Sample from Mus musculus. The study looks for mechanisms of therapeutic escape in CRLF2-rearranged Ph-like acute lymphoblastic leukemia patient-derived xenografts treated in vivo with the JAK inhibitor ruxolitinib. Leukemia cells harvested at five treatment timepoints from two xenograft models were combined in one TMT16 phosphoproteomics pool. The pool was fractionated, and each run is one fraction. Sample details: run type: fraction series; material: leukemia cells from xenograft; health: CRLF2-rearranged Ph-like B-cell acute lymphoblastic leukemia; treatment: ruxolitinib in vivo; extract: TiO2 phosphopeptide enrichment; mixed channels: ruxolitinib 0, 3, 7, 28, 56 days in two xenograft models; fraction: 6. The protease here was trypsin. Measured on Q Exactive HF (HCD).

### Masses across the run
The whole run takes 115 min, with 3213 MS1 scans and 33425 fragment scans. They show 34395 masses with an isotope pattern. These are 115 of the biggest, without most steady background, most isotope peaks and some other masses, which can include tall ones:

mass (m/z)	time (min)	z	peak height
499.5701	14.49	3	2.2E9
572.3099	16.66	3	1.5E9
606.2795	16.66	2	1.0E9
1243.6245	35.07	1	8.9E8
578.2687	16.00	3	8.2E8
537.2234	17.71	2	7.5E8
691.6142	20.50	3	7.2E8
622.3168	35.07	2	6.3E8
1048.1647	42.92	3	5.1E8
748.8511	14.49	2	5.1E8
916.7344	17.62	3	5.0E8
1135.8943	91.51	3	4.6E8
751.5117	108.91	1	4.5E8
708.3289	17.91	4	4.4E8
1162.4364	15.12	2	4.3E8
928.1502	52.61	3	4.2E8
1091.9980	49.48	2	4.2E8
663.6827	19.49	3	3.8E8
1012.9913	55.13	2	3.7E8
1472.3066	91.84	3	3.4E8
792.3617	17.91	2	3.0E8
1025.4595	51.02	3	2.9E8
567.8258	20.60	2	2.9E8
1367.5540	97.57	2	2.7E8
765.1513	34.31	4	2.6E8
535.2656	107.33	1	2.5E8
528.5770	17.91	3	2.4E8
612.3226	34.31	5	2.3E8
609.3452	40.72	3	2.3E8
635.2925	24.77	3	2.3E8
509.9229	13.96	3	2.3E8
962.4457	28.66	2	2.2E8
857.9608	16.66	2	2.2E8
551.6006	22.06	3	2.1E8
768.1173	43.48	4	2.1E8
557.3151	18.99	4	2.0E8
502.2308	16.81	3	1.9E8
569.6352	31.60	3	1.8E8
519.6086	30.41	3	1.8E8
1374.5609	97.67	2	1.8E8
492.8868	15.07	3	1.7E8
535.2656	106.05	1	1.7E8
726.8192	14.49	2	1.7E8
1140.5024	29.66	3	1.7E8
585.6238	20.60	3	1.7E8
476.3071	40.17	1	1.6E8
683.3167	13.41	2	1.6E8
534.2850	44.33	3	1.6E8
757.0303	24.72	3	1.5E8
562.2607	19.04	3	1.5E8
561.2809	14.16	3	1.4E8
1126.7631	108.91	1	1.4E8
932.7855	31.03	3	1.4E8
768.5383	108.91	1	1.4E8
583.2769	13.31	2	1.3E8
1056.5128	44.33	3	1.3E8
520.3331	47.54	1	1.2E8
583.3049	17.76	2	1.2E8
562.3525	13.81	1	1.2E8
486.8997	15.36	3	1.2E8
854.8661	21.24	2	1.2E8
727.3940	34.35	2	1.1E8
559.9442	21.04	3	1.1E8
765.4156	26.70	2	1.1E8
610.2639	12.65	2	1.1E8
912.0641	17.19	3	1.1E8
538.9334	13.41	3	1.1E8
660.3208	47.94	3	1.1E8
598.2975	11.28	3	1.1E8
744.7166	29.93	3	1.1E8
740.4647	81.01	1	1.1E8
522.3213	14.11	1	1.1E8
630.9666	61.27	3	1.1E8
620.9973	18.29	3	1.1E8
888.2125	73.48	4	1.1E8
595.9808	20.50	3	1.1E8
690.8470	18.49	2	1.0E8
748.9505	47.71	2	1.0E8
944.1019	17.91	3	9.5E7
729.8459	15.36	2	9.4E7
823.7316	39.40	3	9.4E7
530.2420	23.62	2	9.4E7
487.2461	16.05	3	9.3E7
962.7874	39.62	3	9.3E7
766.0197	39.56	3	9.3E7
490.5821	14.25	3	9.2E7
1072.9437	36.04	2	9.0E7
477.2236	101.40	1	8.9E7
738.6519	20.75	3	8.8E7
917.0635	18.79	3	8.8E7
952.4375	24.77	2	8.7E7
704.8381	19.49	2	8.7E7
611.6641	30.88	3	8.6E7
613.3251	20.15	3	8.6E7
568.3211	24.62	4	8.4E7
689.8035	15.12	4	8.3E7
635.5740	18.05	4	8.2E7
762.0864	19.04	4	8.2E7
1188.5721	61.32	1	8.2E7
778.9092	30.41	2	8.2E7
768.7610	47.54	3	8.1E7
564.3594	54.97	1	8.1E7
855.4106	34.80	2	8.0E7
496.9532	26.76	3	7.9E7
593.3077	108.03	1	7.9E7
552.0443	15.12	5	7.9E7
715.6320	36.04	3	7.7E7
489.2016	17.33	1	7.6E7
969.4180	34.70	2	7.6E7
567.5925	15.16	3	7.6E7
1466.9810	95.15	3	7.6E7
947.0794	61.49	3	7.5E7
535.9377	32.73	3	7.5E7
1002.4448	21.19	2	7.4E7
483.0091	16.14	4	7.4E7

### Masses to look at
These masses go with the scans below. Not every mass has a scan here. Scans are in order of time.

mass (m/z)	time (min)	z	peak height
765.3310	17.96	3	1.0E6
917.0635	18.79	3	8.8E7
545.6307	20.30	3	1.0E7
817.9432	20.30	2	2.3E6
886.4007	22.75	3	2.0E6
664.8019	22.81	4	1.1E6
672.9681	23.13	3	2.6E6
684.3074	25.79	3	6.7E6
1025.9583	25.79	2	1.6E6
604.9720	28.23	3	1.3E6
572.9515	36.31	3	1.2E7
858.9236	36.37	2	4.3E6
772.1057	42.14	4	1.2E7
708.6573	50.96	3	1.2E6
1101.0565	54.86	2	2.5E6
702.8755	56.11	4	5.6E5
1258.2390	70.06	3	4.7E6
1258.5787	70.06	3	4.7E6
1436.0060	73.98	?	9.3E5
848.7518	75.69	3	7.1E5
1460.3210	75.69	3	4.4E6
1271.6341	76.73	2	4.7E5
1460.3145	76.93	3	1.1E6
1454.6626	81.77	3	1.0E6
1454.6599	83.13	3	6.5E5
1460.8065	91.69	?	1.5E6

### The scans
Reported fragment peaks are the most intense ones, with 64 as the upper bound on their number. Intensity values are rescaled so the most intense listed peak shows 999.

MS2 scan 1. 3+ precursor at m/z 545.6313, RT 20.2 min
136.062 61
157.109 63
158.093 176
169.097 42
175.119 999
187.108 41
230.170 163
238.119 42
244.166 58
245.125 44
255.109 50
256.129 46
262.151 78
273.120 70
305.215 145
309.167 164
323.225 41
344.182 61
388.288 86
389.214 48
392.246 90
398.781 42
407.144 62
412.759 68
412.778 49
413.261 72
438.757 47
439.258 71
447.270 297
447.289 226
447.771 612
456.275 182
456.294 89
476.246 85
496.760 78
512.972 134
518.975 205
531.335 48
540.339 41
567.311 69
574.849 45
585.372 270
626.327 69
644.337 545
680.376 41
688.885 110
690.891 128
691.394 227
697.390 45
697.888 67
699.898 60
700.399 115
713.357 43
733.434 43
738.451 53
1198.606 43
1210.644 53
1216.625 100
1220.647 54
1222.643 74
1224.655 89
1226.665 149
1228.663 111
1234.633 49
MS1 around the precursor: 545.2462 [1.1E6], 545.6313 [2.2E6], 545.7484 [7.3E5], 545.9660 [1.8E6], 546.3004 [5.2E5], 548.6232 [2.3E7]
Hits:
1. (+304.21)-SK(+304.21)S(+79.97)PASVDR	0.99
Matched peaks:
ion	m/z
y1-18	157.11
y1-17	158.09
y1	175.12
int(PAS-18)	238.12
int(PAS)	256.13
y2-17	273.12
tag ion	305.22
y3	389.21
b1	392.25
b2^2	412.78
b3-98^2	447.29
y4	476.25
p-98^3	512.97
b5-98^2	531.34
b6-98^2	574.85
y6-18	626.33
y6	644.34
y7-98	713.36
b6-18	1228.66

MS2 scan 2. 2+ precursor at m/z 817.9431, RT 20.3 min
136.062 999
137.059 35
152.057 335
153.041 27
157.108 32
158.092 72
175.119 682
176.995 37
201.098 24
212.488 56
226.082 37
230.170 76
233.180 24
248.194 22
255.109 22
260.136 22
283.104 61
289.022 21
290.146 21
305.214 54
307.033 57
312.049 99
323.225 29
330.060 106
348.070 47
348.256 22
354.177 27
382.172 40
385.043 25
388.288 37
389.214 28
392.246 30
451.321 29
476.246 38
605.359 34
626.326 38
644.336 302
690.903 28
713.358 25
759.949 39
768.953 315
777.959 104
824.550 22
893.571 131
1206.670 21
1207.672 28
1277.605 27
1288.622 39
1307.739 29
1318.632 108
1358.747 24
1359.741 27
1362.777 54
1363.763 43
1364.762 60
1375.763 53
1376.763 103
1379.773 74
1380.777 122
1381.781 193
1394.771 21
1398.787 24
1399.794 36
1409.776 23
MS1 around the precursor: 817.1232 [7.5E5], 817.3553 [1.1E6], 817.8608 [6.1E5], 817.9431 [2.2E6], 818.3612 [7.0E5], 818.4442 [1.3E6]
Same neutral mass as scan 1, in a different charge state and at about the same time. The peaks in common include scan 1's b1, y1, y3, y4 and y6.
Hits:
1. (+304.21)-SK(+304.21)S(+79.97)PASVDR	0.99
Matched peaks:
ion	m/z
y1-18	157.11
y1-17	158.09
y1	175.12
y2	290.15
tag ion	305.21
y3	389.21
b1	392.25
y4	476.25
y6-18	626.33
y6	644.34
y7-98	713.36
p-98^2	768.95
b2	824.55
b3-98	893.57
b8-98	1362.78

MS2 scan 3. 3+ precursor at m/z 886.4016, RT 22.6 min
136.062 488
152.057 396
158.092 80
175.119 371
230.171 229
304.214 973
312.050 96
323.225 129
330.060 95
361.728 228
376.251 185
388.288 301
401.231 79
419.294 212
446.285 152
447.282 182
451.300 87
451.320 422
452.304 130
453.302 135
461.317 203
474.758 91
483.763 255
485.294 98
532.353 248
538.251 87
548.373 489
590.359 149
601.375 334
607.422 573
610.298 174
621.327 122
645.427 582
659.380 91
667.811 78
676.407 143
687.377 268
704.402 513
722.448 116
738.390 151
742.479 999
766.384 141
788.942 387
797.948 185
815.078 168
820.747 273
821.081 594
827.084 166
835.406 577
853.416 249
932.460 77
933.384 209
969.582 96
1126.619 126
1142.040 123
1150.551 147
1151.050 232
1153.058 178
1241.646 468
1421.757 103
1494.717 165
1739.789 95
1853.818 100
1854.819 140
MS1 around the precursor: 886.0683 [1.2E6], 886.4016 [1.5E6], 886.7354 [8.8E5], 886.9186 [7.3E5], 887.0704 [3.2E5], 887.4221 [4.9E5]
Hits:
1. (+304.21)-RENPPVEDS(+79.97)S(+79.97)DEDDK(+304.21)R at M+1	0.99
Matched peaks:
ion	m/z
y1-17	158.09
y1	175.12
y2^2	304.21
y3^2	361.73
b4^2	401.23
b1	461.32
y5-18^2	474.76
y5^2	483.76
int(PPVED)	538.25
b2	590.36
y2	607.42
b8^2	621.33
a3	676.41
b3-17	687.38
b3	704.40
y3	722.45
b7	1126.62
b8	1241.65
y13-98	1854.82

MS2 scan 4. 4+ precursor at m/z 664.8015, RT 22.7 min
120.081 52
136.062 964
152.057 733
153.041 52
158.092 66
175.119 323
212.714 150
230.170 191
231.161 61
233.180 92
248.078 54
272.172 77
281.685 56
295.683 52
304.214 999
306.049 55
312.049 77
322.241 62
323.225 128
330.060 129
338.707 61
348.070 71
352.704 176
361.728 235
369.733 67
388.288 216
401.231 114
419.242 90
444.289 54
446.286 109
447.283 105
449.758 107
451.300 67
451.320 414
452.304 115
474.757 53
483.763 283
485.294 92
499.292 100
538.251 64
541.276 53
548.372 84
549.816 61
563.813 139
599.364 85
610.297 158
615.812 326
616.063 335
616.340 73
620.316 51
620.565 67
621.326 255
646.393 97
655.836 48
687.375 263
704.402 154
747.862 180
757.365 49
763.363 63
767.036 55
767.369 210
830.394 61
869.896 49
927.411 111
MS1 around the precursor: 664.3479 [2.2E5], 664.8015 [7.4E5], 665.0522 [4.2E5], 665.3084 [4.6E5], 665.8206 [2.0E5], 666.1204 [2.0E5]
Hits:
1. (+304.21)-RENPPVEDS(+79.97)S(+79.97)DEDDK(+304.21)R	0.99
Matched peaks:
ion	m/z
y1-17	158.09
y1	175.12
b1^2	231.16
b2^2	295.68
y2^2	304.21
b3^2	352.70
y3^2	361.73
b4^2	401.23
y4^2	419.24
b5^2	449.76
y5-18^2	474.76
y5^2	483.76
b6^2	499.29
int(PPVED)	538.25
y6^2	541.28
b7^2	563.81
b8^2	621.33
b9-98^2	655.84
b3-17	687.38
b3	704.40

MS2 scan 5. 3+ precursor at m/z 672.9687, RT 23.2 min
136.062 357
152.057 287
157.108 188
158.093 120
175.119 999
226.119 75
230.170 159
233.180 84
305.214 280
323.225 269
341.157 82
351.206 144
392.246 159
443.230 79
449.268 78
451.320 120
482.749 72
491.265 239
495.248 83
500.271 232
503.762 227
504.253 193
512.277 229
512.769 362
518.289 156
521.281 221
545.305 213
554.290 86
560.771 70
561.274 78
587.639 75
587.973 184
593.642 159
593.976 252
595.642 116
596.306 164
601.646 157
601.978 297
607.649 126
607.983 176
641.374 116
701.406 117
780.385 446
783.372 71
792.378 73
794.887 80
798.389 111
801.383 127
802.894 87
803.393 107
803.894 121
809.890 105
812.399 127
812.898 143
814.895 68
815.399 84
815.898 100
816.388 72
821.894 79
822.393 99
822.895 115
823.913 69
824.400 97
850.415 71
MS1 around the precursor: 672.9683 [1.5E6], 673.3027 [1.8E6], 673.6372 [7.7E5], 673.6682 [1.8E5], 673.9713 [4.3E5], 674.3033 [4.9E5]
Hits:
1. (+304.21)-SGS(+79.97)FDS(+79.97)RDRLQER	0.99
Matched peaks:
ion	m/z
y1-18	157.11
y1-17	158.09
y1	175.12
tag ion	305.21
y5^2	351.21
b1	392.25
b2	449.27
b3-98	518.29
y8-98^2	521.28
y4	545.31
y5	701.41
b5-98	780.39

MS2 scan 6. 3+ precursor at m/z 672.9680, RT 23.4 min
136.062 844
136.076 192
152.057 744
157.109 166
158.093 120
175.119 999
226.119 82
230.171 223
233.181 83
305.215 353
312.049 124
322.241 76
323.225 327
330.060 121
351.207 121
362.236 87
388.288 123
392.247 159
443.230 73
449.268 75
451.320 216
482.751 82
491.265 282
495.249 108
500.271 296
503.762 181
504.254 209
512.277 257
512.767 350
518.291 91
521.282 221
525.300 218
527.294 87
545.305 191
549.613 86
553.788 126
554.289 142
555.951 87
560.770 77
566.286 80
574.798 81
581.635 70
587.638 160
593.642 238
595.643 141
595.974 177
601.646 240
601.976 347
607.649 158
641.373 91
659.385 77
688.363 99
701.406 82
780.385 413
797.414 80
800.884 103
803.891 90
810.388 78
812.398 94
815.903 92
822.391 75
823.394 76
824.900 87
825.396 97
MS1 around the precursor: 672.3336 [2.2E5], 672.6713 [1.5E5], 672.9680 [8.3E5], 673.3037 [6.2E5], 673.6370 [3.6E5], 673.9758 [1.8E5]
The same precursor as scan 5 and at about the same time. Shared peaks include scan 5's b1, b2, y1, y4, y5 and y5^2.
Hits:
1. (+304.21)-SGS(+79.97)FDS(+79.97)RDRLQER	0.98
Matched peaks:
ion	m/z
y1-18	157.11
y1-17	158.09
y1	175.12
tag ion	305.22
y5^2	351.21
b1	392.25
b2	449.27
b3-98	518.29
y8-98^2	521.28
y4-18	527.29
y4	545.31
y5	701.41
b5-98	780.39

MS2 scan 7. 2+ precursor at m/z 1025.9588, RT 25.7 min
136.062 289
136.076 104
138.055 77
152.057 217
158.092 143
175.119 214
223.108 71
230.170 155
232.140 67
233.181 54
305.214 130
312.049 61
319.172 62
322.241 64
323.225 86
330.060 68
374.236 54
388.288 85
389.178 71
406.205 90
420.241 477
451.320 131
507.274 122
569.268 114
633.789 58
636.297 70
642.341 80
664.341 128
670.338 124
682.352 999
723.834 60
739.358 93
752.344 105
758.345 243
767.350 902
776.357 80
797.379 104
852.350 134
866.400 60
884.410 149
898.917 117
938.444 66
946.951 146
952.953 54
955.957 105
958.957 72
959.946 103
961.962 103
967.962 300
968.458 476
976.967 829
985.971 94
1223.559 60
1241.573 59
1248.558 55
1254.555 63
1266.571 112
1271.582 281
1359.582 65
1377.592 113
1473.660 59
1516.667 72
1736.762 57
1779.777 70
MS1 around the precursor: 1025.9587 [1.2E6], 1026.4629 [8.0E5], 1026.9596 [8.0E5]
Hits:
1. (+304.21)-DSYSS(+79.97)SRSDLYSSGR	0.35
2. (+304.21)-DSYS(+79.97)SSRSDLYSSGR	0.30
3. (+304.21)-DSYSSS(+79.97)RSDLYSSGR	0.30
4. (+304.21)-DSYSSSRS(+79.97)DLYSSGR	0.05
The peaks do not settle the modification site.
Matched peaks for the first candidate:
ion	m/z
immonium Y	136.08
y1-17	158.09
y1	175.12
y2	232.14
tag ion	305.21
y3	319.17
y4-17	389.18
y4	406.21
b1	420.24
b2	507.27
y5	569.27
b9-98^2	636.30
a3	642.34
y6-18	664.34
b3	670.34
y6	682.35
y13-98^2	723.83
b4-18	739.36
y14-98^2	767.35
y7	797.38
y8-18	866.40
y8	884.41
p-98^2	976.97
b9-98	1271.58

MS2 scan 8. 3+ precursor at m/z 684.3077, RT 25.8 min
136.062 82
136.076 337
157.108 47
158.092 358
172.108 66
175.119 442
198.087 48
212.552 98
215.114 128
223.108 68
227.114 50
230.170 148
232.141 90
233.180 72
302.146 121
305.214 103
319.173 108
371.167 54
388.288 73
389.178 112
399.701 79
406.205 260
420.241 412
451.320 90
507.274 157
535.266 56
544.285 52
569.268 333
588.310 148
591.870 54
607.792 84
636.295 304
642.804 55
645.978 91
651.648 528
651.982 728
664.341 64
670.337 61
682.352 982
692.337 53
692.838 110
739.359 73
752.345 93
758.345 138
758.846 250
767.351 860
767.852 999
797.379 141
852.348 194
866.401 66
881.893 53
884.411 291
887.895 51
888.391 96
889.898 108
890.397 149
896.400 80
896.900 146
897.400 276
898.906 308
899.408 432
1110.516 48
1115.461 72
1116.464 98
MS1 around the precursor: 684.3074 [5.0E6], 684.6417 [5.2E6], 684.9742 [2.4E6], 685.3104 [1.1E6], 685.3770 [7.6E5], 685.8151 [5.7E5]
Hits:
1. (+304.21)-DSYS(+79.97)SSRSDLYSSGR	0.90
2. (+304.21)-DSYSS(+79.97)SRSDLYSSGR	0.05
The peaks do not settle the modification site.
Matched peaks for the first candidate:
ion	m/z
immonium Y	136.08
y1-18	157.11
y1-17	158.09
y1	175.12
y2-17	215.11
y2	232.14
y3-17	302.15
tag ion	305.21
y3	319.17
y4-17	389.18
y4	406.21
b1	420.24
b2	507.27
b7-98^2	535.27
y5	569.27
y11^2	607.79
b9-98^2	636.30
p-98^3	651.65
p-98^3+i	651.98
y6-18	664.34
b3	670.34
y6	682.35
b10-98^2	692.84
b4-98	739.36
y14-98^2	767.35
y14-98^2+i	767.85
y7	797.38
y8-18	866.40
y8	884.41
y10-17	1110.52

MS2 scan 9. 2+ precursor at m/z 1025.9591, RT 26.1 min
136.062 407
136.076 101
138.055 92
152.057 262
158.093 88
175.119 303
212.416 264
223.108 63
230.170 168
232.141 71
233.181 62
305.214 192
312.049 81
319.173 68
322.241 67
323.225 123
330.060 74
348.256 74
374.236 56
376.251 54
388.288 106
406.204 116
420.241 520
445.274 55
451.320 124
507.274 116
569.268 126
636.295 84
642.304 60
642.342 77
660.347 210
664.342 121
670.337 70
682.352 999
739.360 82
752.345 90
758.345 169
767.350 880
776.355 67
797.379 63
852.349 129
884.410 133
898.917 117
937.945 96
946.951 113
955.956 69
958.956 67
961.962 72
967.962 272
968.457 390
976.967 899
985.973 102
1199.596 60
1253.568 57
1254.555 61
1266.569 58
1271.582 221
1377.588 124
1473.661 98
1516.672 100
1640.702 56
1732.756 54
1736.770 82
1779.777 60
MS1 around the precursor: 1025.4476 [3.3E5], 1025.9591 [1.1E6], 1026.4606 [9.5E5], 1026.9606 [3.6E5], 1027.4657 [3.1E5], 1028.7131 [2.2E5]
Hits:
1. (+304.21)-DSYS(+79.97)SSRSDLYSSGR	0.35
2. (+304.21)-DSYSS(+79.97)SRSDLYSSGR	0.30
3. (+304.21)-DSYSSS(+79.97)RSDLYSSGR	0.30
The peaks do not settle the modification site.
Matched peaks for the first candidate:
ion	m/z
immonium Y	136.08
y1-17	158.09
y1	175.12
y2	232.14
tag ion	305.21
y3	319.17
y4	406.20
b1	420.24
b2	507.27
y5	569.27
b9-98^2	636.30
y12-98^2	642.30
a3	642.34
y6-18	664.34
b3	670.34
y6	682.35
b4-98	739.36
y14-98^2	767.35
y7	797.38
y8	884.41
p-98^2	976.97
b9-98	1271.58

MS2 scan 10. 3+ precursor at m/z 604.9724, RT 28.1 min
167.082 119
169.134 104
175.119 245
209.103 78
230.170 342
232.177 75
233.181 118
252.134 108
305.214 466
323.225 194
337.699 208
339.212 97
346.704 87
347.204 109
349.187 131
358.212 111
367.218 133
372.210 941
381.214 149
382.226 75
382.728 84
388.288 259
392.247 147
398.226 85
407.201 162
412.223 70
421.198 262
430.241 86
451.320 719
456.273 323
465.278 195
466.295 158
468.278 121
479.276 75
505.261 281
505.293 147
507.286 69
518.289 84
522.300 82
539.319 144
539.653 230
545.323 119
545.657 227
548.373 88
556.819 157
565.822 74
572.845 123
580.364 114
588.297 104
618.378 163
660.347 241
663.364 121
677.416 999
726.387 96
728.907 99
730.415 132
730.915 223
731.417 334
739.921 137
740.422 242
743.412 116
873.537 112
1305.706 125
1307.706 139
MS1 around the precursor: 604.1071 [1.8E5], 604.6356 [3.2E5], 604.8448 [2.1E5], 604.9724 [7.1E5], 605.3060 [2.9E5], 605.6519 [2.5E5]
Hits:
1. (+304.21)-SGS(+79.97)RS(+79.97)PVPEK(+304.21) at M+1	0.95
Matched peaks:
ion	m/z
tag ion	305.21
b4-98^2	337.70
y3^2	339.21
b1	392.25
b5-98^2	421.20
y1	451.32
b3-98	518.29
y2	580.36
y3	677.42
y5	873.54

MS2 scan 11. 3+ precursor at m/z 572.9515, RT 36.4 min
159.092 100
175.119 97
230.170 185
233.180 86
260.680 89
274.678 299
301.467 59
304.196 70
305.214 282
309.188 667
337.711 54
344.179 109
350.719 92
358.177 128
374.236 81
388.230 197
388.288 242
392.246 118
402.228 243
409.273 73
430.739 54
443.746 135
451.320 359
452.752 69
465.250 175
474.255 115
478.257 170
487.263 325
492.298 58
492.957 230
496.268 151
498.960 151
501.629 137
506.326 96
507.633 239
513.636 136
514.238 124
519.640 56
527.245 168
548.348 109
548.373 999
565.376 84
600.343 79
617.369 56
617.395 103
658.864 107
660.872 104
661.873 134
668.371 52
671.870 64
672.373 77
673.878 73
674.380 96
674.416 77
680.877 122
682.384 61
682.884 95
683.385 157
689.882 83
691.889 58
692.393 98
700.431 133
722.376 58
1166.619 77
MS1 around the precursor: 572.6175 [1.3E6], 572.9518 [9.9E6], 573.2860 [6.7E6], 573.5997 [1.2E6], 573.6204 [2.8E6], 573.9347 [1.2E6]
Hits:
1. (+304.21)-SRS(+79.97)WTS(+79.97)PK(+304.21)	0.98
Matched peaks:
ion	m/z
immonium W	159.09
b2^2	274.68
tag ion	305.21
b3-98^2	309.19
b3^2	358.18
b1	392.25
b4-98^2	402.23
y1	451.32
b5-98^2	452.75
b2	548.35
y2	548.37
b3-98	617.37
y3-98	617.40

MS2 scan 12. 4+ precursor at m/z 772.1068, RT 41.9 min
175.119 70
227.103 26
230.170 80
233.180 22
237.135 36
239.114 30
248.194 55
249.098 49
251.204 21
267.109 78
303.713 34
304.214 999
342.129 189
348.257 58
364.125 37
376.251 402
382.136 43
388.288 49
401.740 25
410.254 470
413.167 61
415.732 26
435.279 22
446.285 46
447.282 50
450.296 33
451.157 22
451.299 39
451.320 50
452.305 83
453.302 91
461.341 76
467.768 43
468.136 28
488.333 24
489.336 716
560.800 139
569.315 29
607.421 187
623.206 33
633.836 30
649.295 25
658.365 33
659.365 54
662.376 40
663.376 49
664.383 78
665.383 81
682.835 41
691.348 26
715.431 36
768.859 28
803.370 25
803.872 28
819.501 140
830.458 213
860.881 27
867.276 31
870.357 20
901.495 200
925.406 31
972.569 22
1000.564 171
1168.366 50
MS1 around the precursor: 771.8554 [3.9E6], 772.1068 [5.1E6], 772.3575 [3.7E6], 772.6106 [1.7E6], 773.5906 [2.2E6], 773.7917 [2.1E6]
Hits: none found

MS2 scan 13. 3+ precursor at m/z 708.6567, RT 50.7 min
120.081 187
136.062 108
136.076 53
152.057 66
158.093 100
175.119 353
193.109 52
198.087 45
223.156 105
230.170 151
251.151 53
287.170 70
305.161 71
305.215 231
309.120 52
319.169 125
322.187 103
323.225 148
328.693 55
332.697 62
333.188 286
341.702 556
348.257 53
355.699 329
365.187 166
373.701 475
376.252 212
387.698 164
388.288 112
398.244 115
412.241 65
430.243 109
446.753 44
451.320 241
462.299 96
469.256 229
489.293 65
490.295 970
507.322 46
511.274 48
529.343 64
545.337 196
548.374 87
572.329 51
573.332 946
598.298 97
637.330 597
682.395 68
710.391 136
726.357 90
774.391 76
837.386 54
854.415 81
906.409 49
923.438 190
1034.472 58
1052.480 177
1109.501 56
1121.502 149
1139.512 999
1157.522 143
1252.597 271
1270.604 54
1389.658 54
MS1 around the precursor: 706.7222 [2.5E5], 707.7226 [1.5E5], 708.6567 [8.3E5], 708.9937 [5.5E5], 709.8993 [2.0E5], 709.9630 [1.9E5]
Hits:
1. (+304.21)-ANM(+15.99)HISES(+79.97)QQEFFR	0.98
Matched peaks:
ion	m/z
immonium F	120.08
y1-17	158.09
y1	175.12
int(HI-28)	223.16
int(HI)	251.15
y2-17	305.16
tag ion	305.22
y2	322.19
a1	348.26
b1	376.25
b4^2	387.70
a2	462.30
y3	469.26
b2	490.30
b3-64	573.33
y4	598.30
b3	637.33
b4-64	710.39
y5	726.36
b4	774.39
y6-17	837.39
y6	854.42
y7-98	923.44
y8-98	1052.48
y9-98	1139.51
y10-98	1252.60
y11-98	1389.66

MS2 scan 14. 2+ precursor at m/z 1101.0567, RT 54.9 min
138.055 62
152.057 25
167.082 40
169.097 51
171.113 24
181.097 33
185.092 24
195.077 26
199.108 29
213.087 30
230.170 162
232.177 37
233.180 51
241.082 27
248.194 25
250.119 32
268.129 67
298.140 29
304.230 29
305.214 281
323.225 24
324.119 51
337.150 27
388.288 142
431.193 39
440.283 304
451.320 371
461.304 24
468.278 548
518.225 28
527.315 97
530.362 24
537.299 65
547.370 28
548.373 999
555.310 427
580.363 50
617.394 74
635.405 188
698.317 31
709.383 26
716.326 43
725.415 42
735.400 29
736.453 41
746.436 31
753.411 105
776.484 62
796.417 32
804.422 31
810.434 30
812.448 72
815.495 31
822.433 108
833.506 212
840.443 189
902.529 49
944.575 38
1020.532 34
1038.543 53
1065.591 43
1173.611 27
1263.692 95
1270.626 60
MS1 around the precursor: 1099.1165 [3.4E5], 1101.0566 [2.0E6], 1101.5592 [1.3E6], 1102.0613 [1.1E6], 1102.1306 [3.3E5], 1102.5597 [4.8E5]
Hits:
1. (+304.21)-YSPTSPTYS(+79.97)PTSPK(+304.21)	0.99
Matched peaks:
ion	m/z
int(SP-18)	167.08
int(PT-28)	171.11
int(PT-18)	181.10
int(SP)	185.09
int(PT)	199.11
tag ion	305.21
a1	440.28
y1	451.32
b1	468.28
a2	527.32
y2-18	530.36
b2-18	537.30
y2	548.37
b2	555.31
y3-18	617.39
y3	635.41
a4	725.42
b4-18	735.40
y4	736.45
b4	753.41
a5	812.45
y5-18	815.50
b5-18	822.43
y5	833.51
b5	840.44
y6-98	902.53
b7-18	1020.53
b7	1038.54
y7-98	1065.59
y9-98	1263.69
b9-98	1270.63

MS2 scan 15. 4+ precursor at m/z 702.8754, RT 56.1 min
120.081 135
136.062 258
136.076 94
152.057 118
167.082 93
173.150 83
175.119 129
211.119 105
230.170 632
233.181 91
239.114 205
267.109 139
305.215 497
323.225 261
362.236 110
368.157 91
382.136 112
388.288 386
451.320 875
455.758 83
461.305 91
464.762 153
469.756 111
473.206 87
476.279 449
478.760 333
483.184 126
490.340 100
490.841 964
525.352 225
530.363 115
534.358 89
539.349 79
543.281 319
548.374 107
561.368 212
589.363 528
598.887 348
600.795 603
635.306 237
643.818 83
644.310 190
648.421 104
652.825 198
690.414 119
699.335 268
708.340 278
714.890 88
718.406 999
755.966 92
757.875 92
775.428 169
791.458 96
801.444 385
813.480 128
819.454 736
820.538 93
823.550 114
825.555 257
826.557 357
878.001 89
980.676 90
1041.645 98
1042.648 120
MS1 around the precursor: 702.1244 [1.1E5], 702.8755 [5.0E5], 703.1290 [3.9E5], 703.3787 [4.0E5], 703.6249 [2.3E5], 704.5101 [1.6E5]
Hits:
1. (+304.21)-GNLETHEDSQVFS(+79.97)PK(+304.21)K(+304.21)	0.99
Matched peaks:
ion	m/z
immonium F	120.08
int(TH-28)	211.12
int(TH)	239.11
int(HE)	267.11
tag ion	305.22
b1	362.24
int(ETH)	368.16
int(HED)	382.14
y1	451.32
b6-18^2	469.76
b2	476.28
b6^2	478.76
int(THED)	483.18
y3^2	490.84
y4-98^2	525.35
int(PK(+304.21))	530.36
b7^2	543.28
a3	561.37
b3	589.36
y5-98^2	598.89
b8^2	600.80
b9-18^2	635.31
b9^2	644.31
y6-98^2	648.42
a4	690.41
b10-18^2	699.34
b10^2	708.34
b4	718.41
y8-98^2	755.97
b11^2	757.88
a5	791.46
b5-18	801.44
y9-98^2	813.48
b5	819.45
y10-98^2	878.00
y3	980.68

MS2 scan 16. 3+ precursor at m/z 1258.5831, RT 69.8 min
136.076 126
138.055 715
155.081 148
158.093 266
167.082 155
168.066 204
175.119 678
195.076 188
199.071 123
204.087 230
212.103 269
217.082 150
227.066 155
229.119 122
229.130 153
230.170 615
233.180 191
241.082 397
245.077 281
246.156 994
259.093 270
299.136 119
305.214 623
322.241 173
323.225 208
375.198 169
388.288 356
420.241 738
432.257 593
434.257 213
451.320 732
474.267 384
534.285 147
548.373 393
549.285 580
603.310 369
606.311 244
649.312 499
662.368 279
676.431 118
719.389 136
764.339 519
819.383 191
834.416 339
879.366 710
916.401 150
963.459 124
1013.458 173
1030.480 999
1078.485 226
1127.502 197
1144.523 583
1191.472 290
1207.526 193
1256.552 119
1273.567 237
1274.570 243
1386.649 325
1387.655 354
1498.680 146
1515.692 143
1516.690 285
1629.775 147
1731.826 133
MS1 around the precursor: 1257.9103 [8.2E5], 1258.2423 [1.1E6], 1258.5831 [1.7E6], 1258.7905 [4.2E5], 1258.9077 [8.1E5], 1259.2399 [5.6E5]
Hits:
1. (+304.21)-DNDDDQS(+79.97)DK(+304.21)GTYTIELENPNSEEVEAR at M+2	0.70
2. (+304.21)-DNDDDQSDK(+304.21)GT(+79.97)YTIELENPNSEEVEAR at M+2	0.10
3. (+304.21)-DNDDDQSDK(+304.21)GTYT(+79.97)IELENPNSEEVEAR at M+2	0.05
The peaks do not settle the modification site.
Matched peaks for the first candidate:
ion	m/z
immonium Y	136.08
y1-17	158.09
y1	175.12
int(SE-18)	199.07
int(NP)	212.10
int(SE)	217.08
int(EV)	229.12
y2-17	229.13
int(EE-18)	241.08
y2	246.16
int(EE)	259.09
int(PNS)	299.14
tag ion	305.21
y3	375.20
b1	420.24
y4	474.27
b2	534.29
y5	603.31
b3	649.31
b4	764.34
y7	819.38
b5	879.37
y8-17	916.40
y9-17	1013.46
y9	1030.48
y10-17	1127.50
y10	1144.52
b8-98	1191.47
y11	1273.57
y11+i	1274.57
y12	1386.65
y12+i	1387.66
y13	1515.69
y13+i	1516.69

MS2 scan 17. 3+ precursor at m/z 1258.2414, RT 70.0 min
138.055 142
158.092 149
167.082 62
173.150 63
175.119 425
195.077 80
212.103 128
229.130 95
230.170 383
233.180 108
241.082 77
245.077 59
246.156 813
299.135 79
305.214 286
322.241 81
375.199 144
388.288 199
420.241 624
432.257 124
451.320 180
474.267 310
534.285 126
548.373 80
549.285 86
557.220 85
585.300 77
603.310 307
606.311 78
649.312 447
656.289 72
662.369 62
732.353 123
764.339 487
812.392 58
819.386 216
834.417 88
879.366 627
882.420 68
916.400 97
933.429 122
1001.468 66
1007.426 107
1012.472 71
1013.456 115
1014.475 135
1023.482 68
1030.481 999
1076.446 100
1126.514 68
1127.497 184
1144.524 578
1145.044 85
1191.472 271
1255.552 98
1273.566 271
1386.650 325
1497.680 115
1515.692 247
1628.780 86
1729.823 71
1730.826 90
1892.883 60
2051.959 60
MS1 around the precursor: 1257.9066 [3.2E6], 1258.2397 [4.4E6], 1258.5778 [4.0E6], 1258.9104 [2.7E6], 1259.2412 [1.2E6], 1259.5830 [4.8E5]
Hits:
1. (+304.21)-DNDDDQS(+79.97)DK(+304.21)GTYTIELENPNSEEVEAR at M+1	0.98
Matched peaks:
ion	m/z
y1-17	158.09
y1	175.12
int(NP)	212.10
y2-17	229.13
y2	246.16
int(PNS)	299.14
tag ion	305.21
y3	375.20
b1	420.24
y4	474.27
b2	534.29
int(PNSEE)	557.22
y5-18	585.30
y5	603.31
b3	649.31
int(PNSEEV)	656.29
y6	732.35
b4	764.34
b9-98^2	812.39
y7	819.39
b5	879.37
y8-17	916.40
y8	933.43
b6	1007.43
y9-18	1012.47
y9-17	1013.46
b13-98^2	1023.48
y9	1030.48
b7-98	1076.45
y10-18	1126.51
y10-17	1127.50
y10	1144.52
b8-98	1191.47
y11-18	1255.55
y11	1273.57
y12	1386.65
y13-18	1497.68
y13	1515.69
y14	1628.78
y15	1729.82
y15+i	1730.83
y16	1892.88

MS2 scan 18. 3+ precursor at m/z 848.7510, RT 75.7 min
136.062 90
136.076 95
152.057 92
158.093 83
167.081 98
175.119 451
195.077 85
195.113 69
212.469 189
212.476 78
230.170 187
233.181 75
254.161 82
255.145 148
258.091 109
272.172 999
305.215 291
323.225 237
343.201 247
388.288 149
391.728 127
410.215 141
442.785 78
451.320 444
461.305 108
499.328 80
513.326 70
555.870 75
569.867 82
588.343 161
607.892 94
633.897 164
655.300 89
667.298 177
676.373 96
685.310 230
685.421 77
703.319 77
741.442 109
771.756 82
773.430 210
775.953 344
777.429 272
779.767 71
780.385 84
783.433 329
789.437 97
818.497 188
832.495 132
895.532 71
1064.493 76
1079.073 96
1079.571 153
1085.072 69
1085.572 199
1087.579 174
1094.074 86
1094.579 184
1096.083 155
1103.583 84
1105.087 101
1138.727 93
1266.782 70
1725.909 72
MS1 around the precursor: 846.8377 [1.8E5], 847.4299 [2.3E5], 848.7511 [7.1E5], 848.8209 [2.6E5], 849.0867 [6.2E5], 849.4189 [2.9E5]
Hits:
1. (+304.21)-GSRPPLILQSQS(+79.97)LPC(+57.02)SS(+79.97)PR	0.80
Matched peaks:
ion	m/z
y1-17	158.09
y1	175.12
y2-18	254.16
y2-17	255.15
y2	272.17
tag ion	305.22
b4-17^2	343.20
b5-17^2	391.73
b7^2	513.33
b8^2	569.87
b3-17	588.34
b9^2	633.90
y6-98	685.31
b11^2	741.44
b12-98^2	775.95
b13-98^2	832.50
b6-17	895.53
b8	1138.73
b9	1266.78

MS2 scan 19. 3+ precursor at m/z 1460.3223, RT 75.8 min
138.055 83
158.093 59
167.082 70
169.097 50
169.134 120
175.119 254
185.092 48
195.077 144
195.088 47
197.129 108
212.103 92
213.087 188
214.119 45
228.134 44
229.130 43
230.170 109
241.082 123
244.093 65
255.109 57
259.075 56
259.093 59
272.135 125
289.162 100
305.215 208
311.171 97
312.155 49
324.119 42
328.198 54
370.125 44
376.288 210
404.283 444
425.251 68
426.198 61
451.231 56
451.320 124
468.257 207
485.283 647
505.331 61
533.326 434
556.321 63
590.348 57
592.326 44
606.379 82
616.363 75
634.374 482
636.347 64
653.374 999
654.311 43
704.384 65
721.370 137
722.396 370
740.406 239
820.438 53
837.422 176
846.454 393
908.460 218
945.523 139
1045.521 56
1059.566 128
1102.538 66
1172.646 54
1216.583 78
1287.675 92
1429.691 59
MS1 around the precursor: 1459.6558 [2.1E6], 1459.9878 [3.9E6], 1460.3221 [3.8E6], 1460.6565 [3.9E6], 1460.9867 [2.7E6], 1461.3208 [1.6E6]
Hits:
1. (+304.21)-VETPDVNLDQEEEIQM(+15.99)ETDEGQGGVNGHADS(+79.97)PAPVNR at M+2	0.99
Matched peaks:
ion	m/z
y1-17	158.09
int(PA)	169.10
int(PV-28)	169.13
y1	175.12
int(PD-28)	185.09
int(GH)	195.09
int(PV)	197.13
int(PD)	213.09
int(VN)	214.12
int(NL)	228.13
int(EE-18)	241.08
int(DQ)	244.09
int(EE)	259.09
y2-17	272.14
y2	289.16
tag ion	305.22
int(PVN)	311.17
int(PDV)	312.16
a1	376.29
b1	404.28
int(PDVN)	426.20
y4-17	468.26
y4	485.28
a2	505.33
b2	533.33
y5	556.32
a3	606.38
b3-18	616.36
b3	634.37
y6-17	636.35
y6	653.37
int(PDVNLD)	654.31
y7-98	722.40
y8-98	837.42
b5	846.45
y9-98	908.46
b6	945.52
y10-98	1045.52
b7	1059.57
y11-98	1102.54
b8	1172.65
y12-98	1216.58
b9	1287.68
y15-98	1429.69

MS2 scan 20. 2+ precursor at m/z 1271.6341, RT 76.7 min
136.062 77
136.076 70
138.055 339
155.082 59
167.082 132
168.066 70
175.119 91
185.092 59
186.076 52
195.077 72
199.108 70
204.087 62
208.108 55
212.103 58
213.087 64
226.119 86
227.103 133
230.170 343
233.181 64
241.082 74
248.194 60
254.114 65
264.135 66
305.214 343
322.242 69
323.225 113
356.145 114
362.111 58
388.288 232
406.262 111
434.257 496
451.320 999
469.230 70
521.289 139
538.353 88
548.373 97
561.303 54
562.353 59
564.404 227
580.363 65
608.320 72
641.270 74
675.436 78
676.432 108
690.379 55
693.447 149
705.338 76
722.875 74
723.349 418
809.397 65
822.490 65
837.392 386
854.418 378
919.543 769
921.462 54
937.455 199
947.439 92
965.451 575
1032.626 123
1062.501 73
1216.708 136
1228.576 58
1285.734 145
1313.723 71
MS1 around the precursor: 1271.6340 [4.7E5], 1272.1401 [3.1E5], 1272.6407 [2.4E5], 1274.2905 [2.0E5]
Hits:
1. (+304.21)-ESSDNQPPS(+79.97)PSLPEELK(+304.21)	0.98
Matched peaks:
ion	m/z
int(PS-18)	167.08
int(PS)	185.09
int(PE-28)	199.11
int(QP)	226.12
int(PE)	227.10
tag ion	305.21
int(PEE)	356.15
int(PPS(+79.97))	362.11
a1	406.26
b1	434.26
y1	451.32
int(LPEE)	469.23
b2	521.29
y2	564.40
b3	608.32
y3-18	675.44
y3	693.45
b4-18	705.34
b4	723.35
a5	809.40
y4	822.49
b5	837.39
y5	919.54
a6	937.46
b6-18	947.44
b6	965.45
y6	1032.63
b7	1062.50
y8	1216.71
b9-98	1228.58
y9-98	1285.73

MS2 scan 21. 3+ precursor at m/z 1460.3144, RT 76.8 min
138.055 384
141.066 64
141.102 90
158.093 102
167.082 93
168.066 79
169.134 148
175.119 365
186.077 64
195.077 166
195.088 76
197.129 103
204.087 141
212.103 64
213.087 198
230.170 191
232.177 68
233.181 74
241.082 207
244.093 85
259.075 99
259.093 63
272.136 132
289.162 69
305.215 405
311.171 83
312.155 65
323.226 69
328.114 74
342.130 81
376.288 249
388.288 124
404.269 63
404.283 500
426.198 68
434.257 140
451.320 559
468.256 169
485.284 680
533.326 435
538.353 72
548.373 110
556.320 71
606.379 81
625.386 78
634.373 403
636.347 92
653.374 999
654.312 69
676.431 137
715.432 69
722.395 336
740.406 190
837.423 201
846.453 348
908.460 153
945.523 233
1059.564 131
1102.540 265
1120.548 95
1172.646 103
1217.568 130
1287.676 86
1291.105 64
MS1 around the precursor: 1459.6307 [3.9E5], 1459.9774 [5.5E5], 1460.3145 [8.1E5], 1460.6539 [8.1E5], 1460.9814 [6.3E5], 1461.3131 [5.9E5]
Hits:
1. (+304.21)-VETPDVNLDQEEEIQM(+15.99)ETDEGQGGVNGHADS(+79.97)PAPVNR at M+2	0.60
2. (+304.21)-VETPDVNLDQEEEIQM(+15.99)ET(+79.97)DEGQGGVN(+0.98)GHADSPAPVNR at M+1	0.15
3. (+304.21)-VETPDVNLDQEEEIQ(+0.98)M(+15.99)ET(+79.97)DEGQGGVNGHADSPAPVNR at M+1	0.05
Matched peaks for the first candidate:
ion	m/z
y1-17	158.09
int(PV-28)	169.13
y1	175.12
int(GH)	195.09
int(PV)	197.13
int(PD)	213.09
int(EE-18)	241.08
int(DQ)	244.09
int(EE)	259.09
y2-17	272.14
y2	289.16
tag ion	305.22
int(PVN)	311.17
int(PDV)	312.16
a1	376.29
b1	404.28
int(PDVN)	426.20
y4-17	468.26
y4	485.28
b2	533.33
y5	556.32
a3	606.38
b3	634.37
y6-17	636.35
y6	653.37
int(PDVNLD)	654.31
y7-98	722.40
y8-98	837.42
b5	846.45
y9-98	908.46
b6	945.52
b7	1059.56
y11-98	1102.54
b8	1172.65
b9	1287.68

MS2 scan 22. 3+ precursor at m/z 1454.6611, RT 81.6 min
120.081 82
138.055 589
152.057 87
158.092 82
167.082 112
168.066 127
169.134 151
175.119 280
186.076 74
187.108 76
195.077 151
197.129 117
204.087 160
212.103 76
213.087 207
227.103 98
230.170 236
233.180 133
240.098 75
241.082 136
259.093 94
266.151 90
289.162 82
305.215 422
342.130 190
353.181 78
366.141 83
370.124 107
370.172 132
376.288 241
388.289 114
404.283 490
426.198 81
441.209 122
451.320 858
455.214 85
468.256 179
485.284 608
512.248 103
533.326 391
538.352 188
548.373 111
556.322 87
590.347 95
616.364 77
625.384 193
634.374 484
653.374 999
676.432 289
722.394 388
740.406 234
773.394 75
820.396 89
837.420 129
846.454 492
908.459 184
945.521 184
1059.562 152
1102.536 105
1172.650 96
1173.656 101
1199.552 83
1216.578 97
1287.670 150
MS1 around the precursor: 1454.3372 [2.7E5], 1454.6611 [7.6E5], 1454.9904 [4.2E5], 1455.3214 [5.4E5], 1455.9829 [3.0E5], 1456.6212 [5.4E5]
Hits:
1. (+304.21)-VETPDVNLDQEEEIQMETDEGQGGVNGHADS(+79.97)PAPVNR at M+1	0.99
Matched peaks:
ion	m/z
y1-17	158.09
int(PV-28)	169.13
y1	175.12
int(PV)	197.13
int(PD)	213.09
int(EE-18)	241.08
int(EE)	259.09
int(PAP)	266.15
y2	289.16
tag ion	305.22
a1	376.29
b1	404.28
int(PDVN)	426.20
y4-17	468.26
y4	485.28
b2	533.33
y5	556.32
b3-18	616.36
b3	634.37
y6	653.37
y7-98	722.39
y8-98	837.42
b5	846.45
y9-98	908.46
b6	945.52
b7	1059.56
y11-98	1102.54
b8	1172.65
b8+i	1173.66
y12-98	1216.58
b9	1287.67

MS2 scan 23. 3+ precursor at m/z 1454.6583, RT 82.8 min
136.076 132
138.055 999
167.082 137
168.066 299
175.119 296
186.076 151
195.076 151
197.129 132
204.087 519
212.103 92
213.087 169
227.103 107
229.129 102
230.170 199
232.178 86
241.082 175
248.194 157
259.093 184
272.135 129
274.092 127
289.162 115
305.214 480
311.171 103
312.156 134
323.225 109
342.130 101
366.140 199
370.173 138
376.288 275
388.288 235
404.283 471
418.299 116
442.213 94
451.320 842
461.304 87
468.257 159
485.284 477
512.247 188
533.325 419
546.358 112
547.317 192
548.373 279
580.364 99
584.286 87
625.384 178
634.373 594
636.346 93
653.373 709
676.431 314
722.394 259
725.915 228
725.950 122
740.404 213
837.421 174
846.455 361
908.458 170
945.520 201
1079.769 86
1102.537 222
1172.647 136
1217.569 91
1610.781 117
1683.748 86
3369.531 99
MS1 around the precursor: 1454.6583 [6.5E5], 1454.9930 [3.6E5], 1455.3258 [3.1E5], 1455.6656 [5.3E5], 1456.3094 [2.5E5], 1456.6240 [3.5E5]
Hits:
1. (+304.21)-VETPDVNLDQEEEIQMETDEGQGGVNGHADS(+79.97)PAPVNR at M+1	0.90
Matched peaks:
ion	m/z
y1	175.12
y2-17	272.14
y2	289.16
tag ion	305.21
int(PVN)	311.17
int(PDV)	312.16
a1	376.29
b1	404.28
y4-17	468.26
y4	485.28
b2	533.33
b3	634.37
y6-17	636.35
y6	653.37
y7-98	722.39
y8-98	837.42
b5	846.46
y9-98	908.46
b6	945.52
y11-98	1102.54
b8	1172.65

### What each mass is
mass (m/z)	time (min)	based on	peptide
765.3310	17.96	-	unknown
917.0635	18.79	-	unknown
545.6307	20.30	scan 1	(+304.21)-SK(+304.21)S(+79.97)PASVDR
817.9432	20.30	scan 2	(+304.21)-SK(+304.21)S(+79.97)PASVDR
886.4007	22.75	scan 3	(+304.21)-RENPPVEDS(+79.97)S(+79.97)DEDDK(+304.21)R at M+1
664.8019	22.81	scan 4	(+304.21)-RENPPVEDS(+79.97)S(+79.97)DEDDK(+304.21)R
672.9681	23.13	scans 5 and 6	(+304.21)-SGS(+79.97)FDS(+79.97)RDRLQER
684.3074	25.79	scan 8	(+304.21)-DSYS(+79.97)SSRSDLYSSGR (site uncertain)
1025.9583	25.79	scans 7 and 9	(+304.21)-DSYS(+79.97)SSRSDLYSSGR (site uncertain)
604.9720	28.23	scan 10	(+304.21)-SGS(+79.97)RS(+79.97)PVPEK(+304.21) at M+1
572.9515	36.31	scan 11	(+304.21)-SRS(+79.97)WTS(+79.97)PK(+304.21)
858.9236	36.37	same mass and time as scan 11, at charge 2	(+304.21)-SRS(+79.97)WTS(+79.97)PK(+304.21)
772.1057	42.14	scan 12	unknown
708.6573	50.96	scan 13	(+304.21)-ANM(+15.99)HISES(+79.97)QQEFFR
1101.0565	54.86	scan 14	(+304.21)-YSPTSPTYS(+79.97)PTSPK(+304.21)
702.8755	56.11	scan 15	(+304.21)-GNLETHEDSQVFS(+79.97)PK(+304.21)K(+304.21)
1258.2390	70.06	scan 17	(+304.21)-DNDDDQS(+79.97)DK(+304.21)GTYTIELENPNSEEVEAR at M+1
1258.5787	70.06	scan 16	(+304.21)-DNDDDQS(+79.97)DK(+304.21)GTYTIELENPNSEEVEAR at M+2 (site uncertain)
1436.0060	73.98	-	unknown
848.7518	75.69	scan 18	(+304.21)-GSRPPLILQSQS(+79.97)LPC(+57.02)SS(+79.97)PR (uncertain)
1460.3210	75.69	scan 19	(+304.21)-VETPDVNLDQEEEIQM(+15.99)ETDEGQGGVNGHADS(+79.97)PAPVNR at M+2
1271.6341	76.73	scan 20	(+304.21)-ESSDNQPPS(+79.97)PSLPEELK(+304.21)
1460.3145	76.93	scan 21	(+304.21)-VETPDVNLDQEEEIQM(+15.99)ETDEGQGGVNGHADS(+79.97)PAPVNR at M+2 (uncertain)
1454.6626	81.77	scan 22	(+304.21)-VETPDVNLDQEEEIQMETDEGQGGVNGHADS(+79.97)PAPVNR at M+1
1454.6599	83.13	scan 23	(+304.21)-VETPDVNLDQEEEIQMETDEGQGGVNGHADS(+79.97)PAPVNR at M+1
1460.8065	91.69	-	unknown